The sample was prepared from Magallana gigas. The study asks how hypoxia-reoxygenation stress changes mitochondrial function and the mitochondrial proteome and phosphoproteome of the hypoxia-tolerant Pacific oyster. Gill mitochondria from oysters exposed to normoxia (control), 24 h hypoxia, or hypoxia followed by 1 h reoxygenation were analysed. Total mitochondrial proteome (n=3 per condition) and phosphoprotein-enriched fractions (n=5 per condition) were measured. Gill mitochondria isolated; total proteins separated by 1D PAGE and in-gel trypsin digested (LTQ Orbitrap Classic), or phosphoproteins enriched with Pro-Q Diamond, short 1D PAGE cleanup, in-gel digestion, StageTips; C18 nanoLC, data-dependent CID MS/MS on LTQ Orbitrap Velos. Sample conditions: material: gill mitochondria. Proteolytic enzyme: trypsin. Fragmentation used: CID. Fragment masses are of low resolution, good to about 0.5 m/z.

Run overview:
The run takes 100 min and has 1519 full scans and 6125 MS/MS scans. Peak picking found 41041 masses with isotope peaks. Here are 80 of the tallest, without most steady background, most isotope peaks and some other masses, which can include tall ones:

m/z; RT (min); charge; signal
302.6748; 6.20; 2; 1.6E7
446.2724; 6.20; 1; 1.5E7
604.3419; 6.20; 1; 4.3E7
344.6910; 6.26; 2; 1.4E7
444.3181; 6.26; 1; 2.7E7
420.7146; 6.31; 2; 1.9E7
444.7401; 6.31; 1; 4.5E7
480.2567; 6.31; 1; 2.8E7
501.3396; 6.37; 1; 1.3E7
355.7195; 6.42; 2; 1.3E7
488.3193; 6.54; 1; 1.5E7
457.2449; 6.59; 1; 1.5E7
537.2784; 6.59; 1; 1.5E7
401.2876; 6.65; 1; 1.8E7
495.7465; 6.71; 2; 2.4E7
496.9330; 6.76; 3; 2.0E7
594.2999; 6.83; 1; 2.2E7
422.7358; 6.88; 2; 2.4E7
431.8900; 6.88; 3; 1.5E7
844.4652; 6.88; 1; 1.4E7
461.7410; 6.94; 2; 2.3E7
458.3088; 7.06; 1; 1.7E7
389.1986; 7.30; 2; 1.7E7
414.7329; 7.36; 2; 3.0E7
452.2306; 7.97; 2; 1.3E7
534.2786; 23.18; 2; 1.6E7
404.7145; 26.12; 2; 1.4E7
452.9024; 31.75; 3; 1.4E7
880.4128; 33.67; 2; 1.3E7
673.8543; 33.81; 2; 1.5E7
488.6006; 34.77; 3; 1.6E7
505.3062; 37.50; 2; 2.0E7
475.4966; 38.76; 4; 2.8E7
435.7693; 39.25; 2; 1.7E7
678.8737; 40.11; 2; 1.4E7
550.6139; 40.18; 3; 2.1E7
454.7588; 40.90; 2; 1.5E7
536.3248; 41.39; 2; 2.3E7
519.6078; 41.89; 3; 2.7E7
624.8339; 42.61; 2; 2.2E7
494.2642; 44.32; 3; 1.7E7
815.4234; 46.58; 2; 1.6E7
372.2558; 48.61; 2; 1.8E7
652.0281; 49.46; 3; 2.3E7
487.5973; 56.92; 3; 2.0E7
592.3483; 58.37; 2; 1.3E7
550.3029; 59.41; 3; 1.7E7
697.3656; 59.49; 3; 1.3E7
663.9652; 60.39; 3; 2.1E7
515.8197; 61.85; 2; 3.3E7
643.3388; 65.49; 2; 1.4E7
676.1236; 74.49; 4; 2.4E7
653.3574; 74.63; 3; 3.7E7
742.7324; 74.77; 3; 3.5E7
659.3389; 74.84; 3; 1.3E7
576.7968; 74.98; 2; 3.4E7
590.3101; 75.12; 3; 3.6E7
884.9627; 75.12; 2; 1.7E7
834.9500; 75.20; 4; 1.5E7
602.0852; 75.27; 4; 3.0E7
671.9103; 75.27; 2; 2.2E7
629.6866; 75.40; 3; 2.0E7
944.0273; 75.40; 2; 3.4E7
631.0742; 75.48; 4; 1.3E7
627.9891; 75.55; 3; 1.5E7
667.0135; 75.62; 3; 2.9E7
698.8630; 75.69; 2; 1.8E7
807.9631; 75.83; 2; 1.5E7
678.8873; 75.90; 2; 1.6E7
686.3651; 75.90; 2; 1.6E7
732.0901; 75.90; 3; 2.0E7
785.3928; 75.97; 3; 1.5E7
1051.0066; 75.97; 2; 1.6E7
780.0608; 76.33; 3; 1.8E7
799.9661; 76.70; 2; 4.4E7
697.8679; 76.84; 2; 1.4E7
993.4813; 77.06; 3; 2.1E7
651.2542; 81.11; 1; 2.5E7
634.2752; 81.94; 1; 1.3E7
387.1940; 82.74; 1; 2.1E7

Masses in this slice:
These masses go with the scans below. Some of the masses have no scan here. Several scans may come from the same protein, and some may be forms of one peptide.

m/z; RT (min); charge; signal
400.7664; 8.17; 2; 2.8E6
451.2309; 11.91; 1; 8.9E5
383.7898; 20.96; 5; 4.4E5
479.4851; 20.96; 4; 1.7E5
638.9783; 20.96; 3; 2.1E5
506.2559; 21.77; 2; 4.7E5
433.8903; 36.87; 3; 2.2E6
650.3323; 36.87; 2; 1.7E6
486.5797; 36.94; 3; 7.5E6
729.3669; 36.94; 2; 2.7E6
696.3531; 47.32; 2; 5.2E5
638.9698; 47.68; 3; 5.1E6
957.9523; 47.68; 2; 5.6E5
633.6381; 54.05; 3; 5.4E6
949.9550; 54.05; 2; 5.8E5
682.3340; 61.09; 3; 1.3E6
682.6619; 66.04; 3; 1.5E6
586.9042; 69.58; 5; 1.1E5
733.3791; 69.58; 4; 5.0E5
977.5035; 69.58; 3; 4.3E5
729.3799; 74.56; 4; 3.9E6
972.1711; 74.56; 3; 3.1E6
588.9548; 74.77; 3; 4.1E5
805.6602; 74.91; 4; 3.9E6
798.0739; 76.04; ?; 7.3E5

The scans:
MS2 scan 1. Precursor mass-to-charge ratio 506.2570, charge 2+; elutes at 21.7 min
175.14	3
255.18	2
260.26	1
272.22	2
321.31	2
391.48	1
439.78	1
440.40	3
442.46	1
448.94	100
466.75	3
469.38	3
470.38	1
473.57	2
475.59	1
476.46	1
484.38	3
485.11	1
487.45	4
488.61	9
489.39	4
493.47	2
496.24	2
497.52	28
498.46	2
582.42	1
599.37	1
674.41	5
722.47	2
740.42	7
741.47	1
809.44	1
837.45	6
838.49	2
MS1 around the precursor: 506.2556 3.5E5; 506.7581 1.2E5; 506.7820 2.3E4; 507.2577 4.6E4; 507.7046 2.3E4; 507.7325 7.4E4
Peaks accounted for: 175.14 y1, 469.38 y3, 740.42 y6, 448.94 y7++, 674.41 b6, 837.45 b7, 497.52 precursor-H2O++, 470.38 y3 isotope, 741.47 y6 isotope, 838.49 b7 isotope
Best hit: DRGTLMYR
Estimated probability: 0.99

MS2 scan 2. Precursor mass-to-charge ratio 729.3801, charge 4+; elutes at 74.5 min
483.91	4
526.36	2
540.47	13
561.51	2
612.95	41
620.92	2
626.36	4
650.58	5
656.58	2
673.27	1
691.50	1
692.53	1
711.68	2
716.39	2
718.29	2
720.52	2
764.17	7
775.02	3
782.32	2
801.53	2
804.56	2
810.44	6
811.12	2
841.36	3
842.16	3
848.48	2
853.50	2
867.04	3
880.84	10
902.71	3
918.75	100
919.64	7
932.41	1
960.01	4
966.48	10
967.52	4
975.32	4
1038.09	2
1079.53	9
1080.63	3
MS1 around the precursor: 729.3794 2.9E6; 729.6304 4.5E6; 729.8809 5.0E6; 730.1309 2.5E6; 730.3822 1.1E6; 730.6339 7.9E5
Peaks accounted for: 841.36 y16++, 918.75 y18++, 612.95 y18+++, 880.84 y26+++, 626.36 b7, 1079.53 b11, 540.47 b11++, 1080.63 b11 isotope
Best hit: AGFPPGVINILPGPGSSIGQAMSEHPDIR
Estimated probability: 0.90

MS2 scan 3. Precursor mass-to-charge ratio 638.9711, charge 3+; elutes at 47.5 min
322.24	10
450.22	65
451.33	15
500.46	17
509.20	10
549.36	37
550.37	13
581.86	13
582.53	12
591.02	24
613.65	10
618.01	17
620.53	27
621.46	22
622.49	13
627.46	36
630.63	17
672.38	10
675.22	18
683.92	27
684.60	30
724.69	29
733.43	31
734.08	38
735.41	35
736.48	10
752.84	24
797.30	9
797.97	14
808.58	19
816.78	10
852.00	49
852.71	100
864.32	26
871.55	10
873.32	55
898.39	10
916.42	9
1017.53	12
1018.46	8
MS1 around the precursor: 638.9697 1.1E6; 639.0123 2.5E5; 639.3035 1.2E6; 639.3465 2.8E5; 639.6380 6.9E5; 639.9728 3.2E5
Peaks accounted for: 322.24 y2, 450.22 y3, 549.36 y4, 620.53 y5, 735.41 y6, 898.39 y7, 808.58 y13++, 873.32 y14++, 672.38 b6, 916.42 b8, 1017.53 b9, 509.20 b9++, 591.02 b10++, 683.92 b12++, 733.43 b13++, 797.30 b14++, 581.86 b10-H2O++, 500.46 y8++ or b9-H2O++, 451.33 y3 isotope, 550.37 y4 isotope, 736.48 y6 isotope, 1018.46 b9 isotope
Best hit: GIEDKEPFTYDAVQM[Oxidation]R
Estimated probability: 0.99

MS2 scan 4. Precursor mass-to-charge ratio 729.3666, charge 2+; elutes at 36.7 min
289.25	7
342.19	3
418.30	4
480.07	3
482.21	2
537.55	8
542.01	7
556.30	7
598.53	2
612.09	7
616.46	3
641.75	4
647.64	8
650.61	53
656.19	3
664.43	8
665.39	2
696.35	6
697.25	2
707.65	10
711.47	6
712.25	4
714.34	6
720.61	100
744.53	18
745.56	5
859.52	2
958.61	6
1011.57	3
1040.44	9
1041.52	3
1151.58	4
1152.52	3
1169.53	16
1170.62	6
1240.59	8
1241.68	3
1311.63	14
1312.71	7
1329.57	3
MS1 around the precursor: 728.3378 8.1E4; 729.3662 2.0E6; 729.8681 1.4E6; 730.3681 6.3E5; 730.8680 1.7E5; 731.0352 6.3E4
Peaks accounted for: 289.25 y3, 418.30 y4, 744.53 y7, 859.52 y8, 958.61 y9, 537.55 y10++, 650.61 y12++, 714.34 b7, 1040.44 b10, 1169.53 b11, 1240.59 b12, 1311.63 b13, 482.21 b5-H2O, 696.35 b7-H2O, 1151.58 b11-H2O, 720.61 precursor-H2O++, 697.25 b7-H2O isotope, 745.56 y7 isotope, 1041.52 b10 isotope, 1170.62 b11 isotope, 1241.68 b12 isotope, 1312.71 b13 isotope
Best hit: GTPEDVDRAVEAAK
Estimated probability: 0.99

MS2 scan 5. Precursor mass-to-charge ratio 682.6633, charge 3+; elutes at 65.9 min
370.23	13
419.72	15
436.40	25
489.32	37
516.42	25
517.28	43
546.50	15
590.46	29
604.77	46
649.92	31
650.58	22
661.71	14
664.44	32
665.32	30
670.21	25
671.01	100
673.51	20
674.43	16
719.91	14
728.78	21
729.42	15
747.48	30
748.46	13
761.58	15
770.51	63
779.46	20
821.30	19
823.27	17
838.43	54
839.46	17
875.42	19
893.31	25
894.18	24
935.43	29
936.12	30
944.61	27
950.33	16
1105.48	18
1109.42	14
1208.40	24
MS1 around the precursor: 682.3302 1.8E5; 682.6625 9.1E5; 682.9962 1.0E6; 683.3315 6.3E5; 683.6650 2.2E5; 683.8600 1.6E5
Peaks accounted for: 489.32 y4, 590.46 y5, 838.43 y7, 419.72 y7++, 661.71 y13++, 944.61 y18++, 1109.42 b12, 1208.40 b13, 604.77 b13++, 728.78 b15++, 779.46 b16++, 893.31 b18++, 950.33 b19++, 546.50 b12-H2O++, 719.91 b15-H2O++, 770.51 b16-H2O++, 839.46 y7 isotope
Best hit: SAN[Deamidated]GTEYGLASGVFTTDINK
Estimated probability: 0.75

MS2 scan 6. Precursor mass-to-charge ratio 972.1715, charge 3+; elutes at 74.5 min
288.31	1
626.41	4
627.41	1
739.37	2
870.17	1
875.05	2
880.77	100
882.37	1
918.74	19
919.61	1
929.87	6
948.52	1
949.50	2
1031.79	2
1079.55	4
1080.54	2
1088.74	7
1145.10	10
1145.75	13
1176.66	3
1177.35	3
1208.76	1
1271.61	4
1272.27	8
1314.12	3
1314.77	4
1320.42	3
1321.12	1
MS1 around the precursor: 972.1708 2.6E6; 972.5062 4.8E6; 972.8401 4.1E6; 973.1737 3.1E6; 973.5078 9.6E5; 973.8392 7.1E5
Same neutral mass as scan 2, at another charge and at about the same time. The peaks in common include that scan's b7, y18++ and y26+++.
Peaks accounted for: 918.74 y18++, 1088.74 y21++, 1145.10 y22++, 1271.61 y25++, 1320.42 y26++, 880.77 y26+++, 626.41 b7, 739.37 b8, 1176.66 b12, 1314.12 b27++, 627.41 b7 isotope
Best hit: AGFPPGVINILPGPGSSIGQAMSEHPDIR
Estimated probability: 0.90

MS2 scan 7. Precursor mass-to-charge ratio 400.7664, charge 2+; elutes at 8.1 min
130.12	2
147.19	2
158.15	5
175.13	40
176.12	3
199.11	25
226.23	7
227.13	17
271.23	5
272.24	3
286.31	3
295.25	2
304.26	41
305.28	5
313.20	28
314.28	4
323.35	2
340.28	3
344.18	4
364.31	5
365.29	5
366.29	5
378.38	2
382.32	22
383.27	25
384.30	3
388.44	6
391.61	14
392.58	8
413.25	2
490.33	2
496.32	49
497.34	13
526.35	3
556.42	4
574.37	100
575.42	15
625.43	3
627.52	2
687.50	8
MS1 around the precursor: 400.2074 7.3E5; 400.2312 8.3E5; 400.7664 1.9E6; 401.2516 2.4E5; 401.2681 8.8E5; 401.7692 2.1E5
Peaks accounted for: 147.19 y1, 388.44 y3, 574.37 y5, 687.50 y6, 227.13 b2, 413.25 b4, 526.35 b5, 130.12 y1-NH3, 556.42 y5-H2O, 199.11 a2, 391.61 precursor-H2O++, 575.42 y5 isotope
Best hit: IIGEIKK
Estimated probability: 0.75

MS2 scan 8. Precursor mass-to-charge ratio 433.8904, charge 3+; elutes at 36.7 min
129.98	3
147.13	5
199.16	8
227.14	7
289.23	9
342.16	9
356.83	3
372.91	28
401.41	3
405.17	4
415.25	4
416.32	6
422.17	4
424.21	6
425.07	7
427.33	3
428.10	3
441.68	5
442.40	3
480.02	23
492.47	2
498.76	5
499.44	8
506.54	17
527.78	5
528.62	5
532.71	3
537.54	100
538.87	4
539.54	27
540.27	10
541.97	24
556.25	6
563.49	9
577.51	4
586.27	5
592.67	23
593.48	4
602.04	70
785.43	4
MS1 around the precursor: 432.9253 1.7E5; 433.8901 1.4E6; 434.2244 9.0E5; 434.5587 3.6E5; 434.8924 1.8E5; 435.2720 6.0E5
Compared with scan 4, this peptide measures about 158.07 Da lighter. The peaks in common include scan 4's y3 and y10++. Shifted by that mass: that scan's b7 to 556.25 (b5 here).
Peaks accounted for: 147.13 y1, 289.23 y3, 372.91 y7++, 480.02 y9++, 537.54 y10++, 602.04 y11++, 227.14 b2, 342.16 b3, 556.25 b5, 356.83 b6++, 441.68 b8++, 506.54 b9++, 541.97 b10++, 577.51 b11++, 199.16 a2
Best hit: PEDVDRAVEAAK
Estimated probability: 0.99

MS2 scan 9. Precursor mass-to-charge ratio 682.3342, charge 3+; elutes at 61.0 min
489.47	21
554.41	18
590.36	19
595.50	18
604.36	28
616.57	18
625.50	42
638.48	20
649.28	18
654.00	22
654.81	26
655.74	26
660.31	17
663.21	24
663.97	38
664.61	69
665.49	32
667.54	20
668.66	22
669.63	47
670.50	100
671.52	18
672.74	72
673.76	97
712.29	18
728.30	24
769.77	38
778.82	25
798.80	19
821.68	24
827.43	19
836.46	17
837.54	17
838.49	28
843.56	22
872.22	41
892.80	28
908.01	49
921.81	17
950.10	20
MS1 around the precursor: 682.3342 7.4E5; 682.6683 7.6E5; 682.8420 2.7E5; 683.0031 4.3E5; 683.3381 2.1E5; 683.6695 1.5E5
Peaks accounted for: 590.36 y5, 838.49 y7, 604.36 b13++, 728.30 b15++, 778.82 b16++, 836.46 b17++, 950.10 b19++
Best hit: SANGTEYGLASGVFTTDINK
Estimated probability: 0.60

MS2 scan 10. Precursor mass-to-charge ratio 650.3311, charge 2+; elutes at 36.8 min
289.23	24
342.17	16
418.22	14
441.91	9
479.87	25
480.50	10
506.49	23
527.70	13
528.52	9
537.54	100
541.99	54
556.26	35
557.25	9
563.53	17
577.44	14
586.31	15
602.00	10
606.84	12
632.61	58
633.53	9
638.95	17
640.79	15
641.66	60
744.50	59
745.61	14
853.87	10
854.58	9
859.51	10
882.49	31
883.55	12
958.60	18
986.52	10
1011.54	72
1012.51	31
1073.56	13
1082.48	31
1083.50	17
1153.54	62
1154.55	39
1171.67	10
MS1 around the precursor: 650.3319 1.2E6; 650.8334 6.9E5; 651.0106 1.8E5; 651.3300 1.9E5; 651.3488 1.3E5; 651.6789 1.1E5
The same neutral mass as scan 8, in a different charge state and at about the same time. Recurring here: scan 8's b8++, b9++, b10++, b11++, y3, y9++, y10++ and y11++.
Peaks accounted for: 289.23 y3, 418.22 y4, 744.50 y7, 859.51 y8, 958.60 y9, 479.87 y9++, 1073.56 y10, 537.54 y10++, 602.00 y11++, 342.17 b3, 556.26 b5, 882.49 b8, 441.91 b8++, 1011.54 b9, 506.49 b9++, 1082.48 b10, 541.99 b10++, 1153.54 b11, 577.44 b11++, 641.66 precursor-H2O++, 557.25 b5 isotope, 745.61 y7 isotope, 883.55 b8 isotope, 1012.51 b9 isotope, 1083.50 b10 isotope, 1154.55 b11 isotope
Best hit: PEDVDRAVEAAK
Estimated probability: 0.99

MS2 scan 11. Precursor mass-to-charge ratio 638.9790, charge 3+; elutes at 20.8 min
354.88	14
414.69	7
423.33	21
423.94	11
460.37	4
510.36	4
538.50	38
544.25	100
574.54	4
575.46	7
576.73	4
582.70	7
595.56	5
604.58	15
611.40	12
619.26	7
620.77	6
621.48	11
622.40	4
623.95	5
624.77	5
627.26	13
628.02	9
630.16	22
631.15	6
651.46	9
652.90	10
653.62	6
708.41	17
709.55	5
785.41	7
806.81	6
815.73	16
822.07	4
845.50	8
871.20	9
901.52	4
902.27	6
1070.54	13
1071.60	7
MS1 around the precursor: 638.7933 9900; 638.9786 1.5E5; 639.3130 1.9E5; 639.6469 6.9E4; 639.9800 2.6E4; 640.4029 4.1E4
Peaks accounted for: 651.46 y5, 708.41 y6, 845.50 y7, 423.33 y7++, 652.90 y11++, 815.73 y14++, 544.25 y14+++, 901.52 y16++, 611.40 b6, 1070.54 b10, 604.58 b11++, 871.20 b16++, 623.95 b12-H2O++, 354.88 y6++ or y9+++, 709.55 y6 isotope, 1071.60 b10 isotope
Best hit: IGDPLDRSTDHGPQNHR
Estimated probability: 0.99

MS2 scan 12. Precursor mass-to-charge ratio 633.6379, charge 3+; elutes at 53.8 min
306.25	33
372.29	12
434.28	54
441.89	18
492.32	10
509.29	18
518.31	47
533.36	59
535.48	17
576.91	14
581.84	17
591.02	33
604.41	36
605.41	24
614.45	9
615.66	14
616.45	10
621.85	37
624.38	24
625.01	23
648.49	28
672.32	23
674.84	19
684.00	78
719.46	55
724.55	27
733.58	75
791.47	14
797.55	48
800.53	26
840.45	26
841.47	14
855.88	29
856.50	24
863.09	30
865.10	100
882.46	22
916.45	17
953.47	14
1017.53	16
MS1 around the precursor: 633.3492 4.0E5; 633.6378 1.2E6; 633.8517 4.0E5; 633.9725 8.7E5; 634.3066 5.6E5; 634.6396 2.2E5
Relative to scan 3, the neutral mass is about 16.00 Da lighter. Shared peaks include scan 3's b6, b8, b9, b9++, b10++, b12++, b13++ and b14++. Moved by the same mass: that scan's y2 to 306.25, y3 to 434.28, y4 to 533.36, y5 to 604.41, y6 to 719.46.
Peaks accounted for: 306.25 y2, 434.28 y3, 533.36 y4, 604.41 y5, 719.46 y6, 882.46 y7, 441.89 y7++, 492.32 y8++, 614.45 y10++, 800.53 y13++, 865.10 y14++, 672.32 b6, 916.45 b8, 1017.53 b9, 509.29 b9++, 591.02 b10++, 648.49 b11++, 684.00 b12++, 733.58 b13++, 797.55 b14++, 863.09 b15++, 791.47 y13-H2O++, 581.84 b10-H2O++, 674.84 b12-H2O++, 724.55 b13-H2O++
Best hit: GIEDKEPFTYDAVQMR
Estimated probability: 0.99

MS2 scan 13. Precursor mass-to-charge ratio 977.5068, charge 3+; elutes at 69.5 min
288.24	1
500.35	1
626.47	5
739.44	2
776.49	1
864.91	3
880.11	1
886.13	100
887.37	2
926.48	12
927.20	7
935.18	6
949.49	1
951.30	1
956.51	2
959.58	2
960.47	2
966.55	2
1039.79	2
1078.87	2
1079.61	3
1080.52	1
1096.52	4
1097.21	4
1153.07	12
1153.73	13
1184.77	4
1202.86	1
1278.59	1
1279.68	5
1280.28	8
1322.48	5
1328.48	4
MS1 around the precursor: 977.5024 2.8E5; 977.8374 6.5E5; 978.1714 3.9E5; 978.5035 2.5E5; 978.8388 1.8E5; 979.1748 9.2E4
Against scan 6, the neutral mass is about 16.01 Da heavier. Shared peaks include that scan's b7 and b8. Moved by the same mass, divided by the ion's charge: that scan's b27++ to 1322.48, y18++ to 926.48, y21++ to 1096.52, y22++ to 1153.07, y25++ to 1279.68.
Peaks accounted for: 926.48 y18++, 1096.52 y21++, 1153.07 y22++, 1279.68 y25++, 1328.48 y26++, 886.13 y26+++, 935.18 y27+++, 626.47 b7, 739.44 b8, 966.55 b10, 1079.61 b11, 1322.48 b27++, 1080.52 b11 isotope
Best hit: AGFPPGVINILPGPGSSIGQAM[Oxidation]SEHPDIR
Estimated probability: 0.90

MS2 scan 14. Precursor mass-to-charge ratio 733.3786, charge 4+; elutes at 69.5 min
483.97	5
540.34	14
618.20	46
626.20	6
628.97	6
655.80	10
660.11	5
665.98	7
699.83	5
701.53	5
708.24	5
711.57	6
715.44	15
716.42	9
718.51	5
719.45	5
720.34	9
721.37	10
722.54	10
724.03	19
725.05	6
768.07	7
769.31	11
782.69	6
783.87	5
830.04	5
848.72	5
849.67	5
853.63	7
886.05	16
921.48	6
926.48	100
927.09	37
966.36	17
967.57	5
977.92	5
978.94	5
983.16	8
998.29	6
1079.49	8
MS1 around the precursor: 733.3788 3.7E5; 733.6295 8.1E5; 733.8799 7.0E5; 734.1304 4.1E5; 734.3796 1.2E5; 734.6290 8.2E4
The same neutral mass as scan 13, in a different charge state and at about the same time. Shared peaks include that scan's b7, b10, b11, y18++ and y26+++.
Peaks accounted for: 926.48 y18++, 618.20 y18+++, 655.80 y19+++, 769.31 y22+++, 886.05 y26+++, 626.20 b7, 966.36 b10, 1079.49 b11, 540.34 b11++, 665.98 b14++, 721.37 b8-H2O
Best hit: AGFPPGVINILPGPGSSIGQAM[Oxidation]SEHPDIR
Estimated probability: 0.90

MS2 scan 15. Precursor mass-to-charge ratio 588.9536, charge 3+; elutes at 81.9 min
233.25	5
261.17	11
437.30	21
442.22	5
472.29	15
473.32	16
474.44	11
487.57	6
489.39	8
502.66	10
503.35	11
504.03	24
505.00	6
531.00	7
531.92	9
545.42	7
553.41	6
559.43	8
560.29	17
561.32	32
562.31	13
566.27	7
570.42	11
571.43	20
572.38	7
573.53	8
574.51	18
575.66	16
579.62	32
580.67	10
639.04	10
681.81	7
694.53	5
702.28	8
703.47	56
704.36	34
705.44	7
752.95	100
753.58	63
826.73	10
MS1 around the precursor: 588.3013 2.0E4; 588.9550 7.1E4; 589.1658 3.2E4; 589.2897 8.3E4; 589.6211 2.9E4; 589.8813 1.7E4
Peaks accounted for: 566.27 y4, 531.00 y8++, 574.51 y9++, 639.04 y10++, 703.47 y11++, 752.95 y12++, 826.73 y13++, 261.17 b2, 489.39 b4, 681.81 b11++, 694.53 y11-H2O++, 233.25 a2
Best hit: LFVEESIHDEYVER
Estimated probability: 0.99

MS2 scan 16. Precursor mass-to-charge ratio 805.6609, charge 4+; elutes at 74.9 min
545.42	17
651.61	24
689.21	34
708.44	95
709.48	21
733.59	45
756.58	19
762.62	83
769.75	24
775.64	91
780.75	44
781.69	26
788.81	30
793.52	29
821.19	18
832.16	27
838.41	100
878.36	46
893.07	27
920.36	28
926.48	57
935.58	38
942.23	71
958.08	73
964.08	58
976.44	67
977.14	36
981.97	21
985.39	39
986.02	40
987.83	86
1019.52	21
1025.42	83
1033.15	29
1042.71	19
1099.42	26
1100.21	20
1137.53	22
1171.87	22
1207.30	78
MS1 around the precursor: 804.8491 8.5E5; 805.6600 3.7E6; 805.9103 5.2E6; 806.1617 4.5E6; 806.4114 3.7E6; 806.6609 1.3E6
Peaks accounted for: 545.42 y5, 708.44 y6, 878.36 y8, 935.58 y9, 1137.53 y11, 821.19 b14++, 942.23 b16++, 985.39 b17++, 1099.42 b19++, 762.62 b20+++, 1171.87 b21++, 1207.30 b22++, 838.41 b23+++, 926.48 b25+++, 964.08 b26+++, 987.83 b27+++, 1025.42 b28+++, 1033.15 b18-H2O++, 733.59 b19+++ or y14++, 832.16 y16-H2O++ or b23-H2O+++, 709.48 y6 isotope
Best hit: LADLM[Oxidation]DEHREELATLESIDSGAVYTLALK
Estimated probability: 0.99

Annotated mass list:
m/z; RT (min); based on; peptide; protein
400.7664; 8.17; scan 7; IIGEIKK (uncertain); 10-formyltetrahydrofolate dehydrogenase (A0A8W8LWV5), if the peptide is right
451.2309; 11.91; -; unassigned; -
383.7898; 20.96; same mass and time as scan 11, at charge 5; IGDPLDRSTDHGPQNHR; 10-formyltetrahydrofolate dehydrogenase (A0A8W8LWV5)
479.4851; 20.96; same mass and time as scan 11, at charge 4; IGDPLDRSTDHGPQNHR; 10-formyltetrahydrofolate dehydrogenase (A0A8W8LWV5)
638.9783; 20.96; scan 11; IGDPLDRSTDHGPQNHR; 10-formyltetrahydrofolate dehydrogenase (A0A8W8LWV5)
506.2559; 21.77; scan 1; DRGTLMYR; 10-formyltetrahydrofolate dehydrogenase (A0A8W8LWV5)
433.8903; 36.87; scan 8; PEDVDRAVEAAK; 10-formyltetrahydrofolate dehydrogenase (A0A8W8LWV5)
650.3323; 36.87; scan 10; PEDVDRAVEAAK; 10-formyltetrahydrofolate dehydrogenase (A0A8W8LWV5)
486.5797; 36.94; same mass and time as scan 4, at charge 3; GTPEDVDRAVEAAK; 10-formyltetrahydrofolate dehydrogenase (A0A8W8LWV5)
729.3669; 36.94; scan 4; GTPEDVDRAVEAAK; 10-formyltetrahydrofolate dehydrogenase (A0A8W8LWV5)
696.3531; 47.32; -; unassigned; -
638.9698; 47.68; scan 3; GIEDKEPFTYDAVQM[Oxidation]R; 10-formyltetrahydrofolate dehydrogenase (A0A8W8LWV5)
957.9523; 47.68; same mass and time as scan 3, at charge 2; GIEDKEPFTYDAVQM[Oxidation]R; 10-formyltetrahydrofolate dehydrogenase (A0A8W8LWV5)
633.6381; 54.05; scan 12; GIEDKEPFTYDAVQMR; 10-formyltetrahydrofolate dehydrogenase (A0A8W8LWV5)
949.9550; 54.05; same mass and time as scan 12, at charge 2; GIEDKEPFTYDAVQMR; 10-formyltetrahydrofolate dehydrogenase (A0A8W8LWV5)
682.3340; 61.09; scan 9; SANGTEYGLASGVFTTDINK (uncertain); 10-formyltetrahydrofolate dehydrogenase (A0A8W8LWV5), if the peptide is right
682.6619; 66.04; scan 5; SAN[Deamidated]GTEYGLASGVFTTDINK (uncertain); 10-formyltetrahydrofolate dehydrogenase (A0A8W8LWV5), if the peptide is right
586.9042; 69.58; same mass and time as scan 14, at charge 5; AGFPPGVINILPGPGSSIGQAM[Oxidation]SEHPDIR; 10-formyltetrahydrofolate dehydrogenase (A0A8W8LWV5)
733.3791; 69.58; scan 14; AGFPPGVINILPGPGSSIGQAM[Oxidation]SEHPDIR; 10-formyltetrahydrofolate dehydrogenase (A0A8W8LWV5)
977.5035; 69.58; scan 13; AGFPPGVINILPGPGSSIGQAM[Oxidation]SEHPDIR; 10-formyltetrahydrofolate dehydrogenase (A0A8W8LWV5)
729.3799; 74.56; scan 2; AGFPPGVINILPGPGSSIGQAMSEHPDIR; 10-formyltetrahydrofolate dehydrogenase (A0A8W8LWV5)
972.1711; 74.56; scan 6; AGFPPGVINILPGPGSSIGQAMSEHPDIR; 10-formyltetrahydrofolate dehydrogenase (A0A8W8LWV5)
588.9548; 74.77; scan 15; LFVEESIHDEYVER; 10-formyltetrahydrofolate dehydrogenase (A0A8W8LWV5)
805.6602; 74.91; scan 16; LADLM[Oxidation]DEHREELATLESIDSGAVYTLALK; 10-formyltetrahydrofolate dehydrogenase (A0A8W8LWV5)
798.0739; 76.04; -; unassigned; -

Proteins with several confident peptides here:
- Scans 1, 2, 3, 4, 6, 8, 10, 11, 12, 13, 14, 15 and 16: 8 peptides of 10-formyltetrahydrofolate dehydrogenase (A0A8W8LWV5, Magallana gigas). These scans cover residues 395-410, 454-467, 482-518, 614-642, 711-724 and 734-750 of its 904 residues. Scans 5, 7 and 9 may belong here too.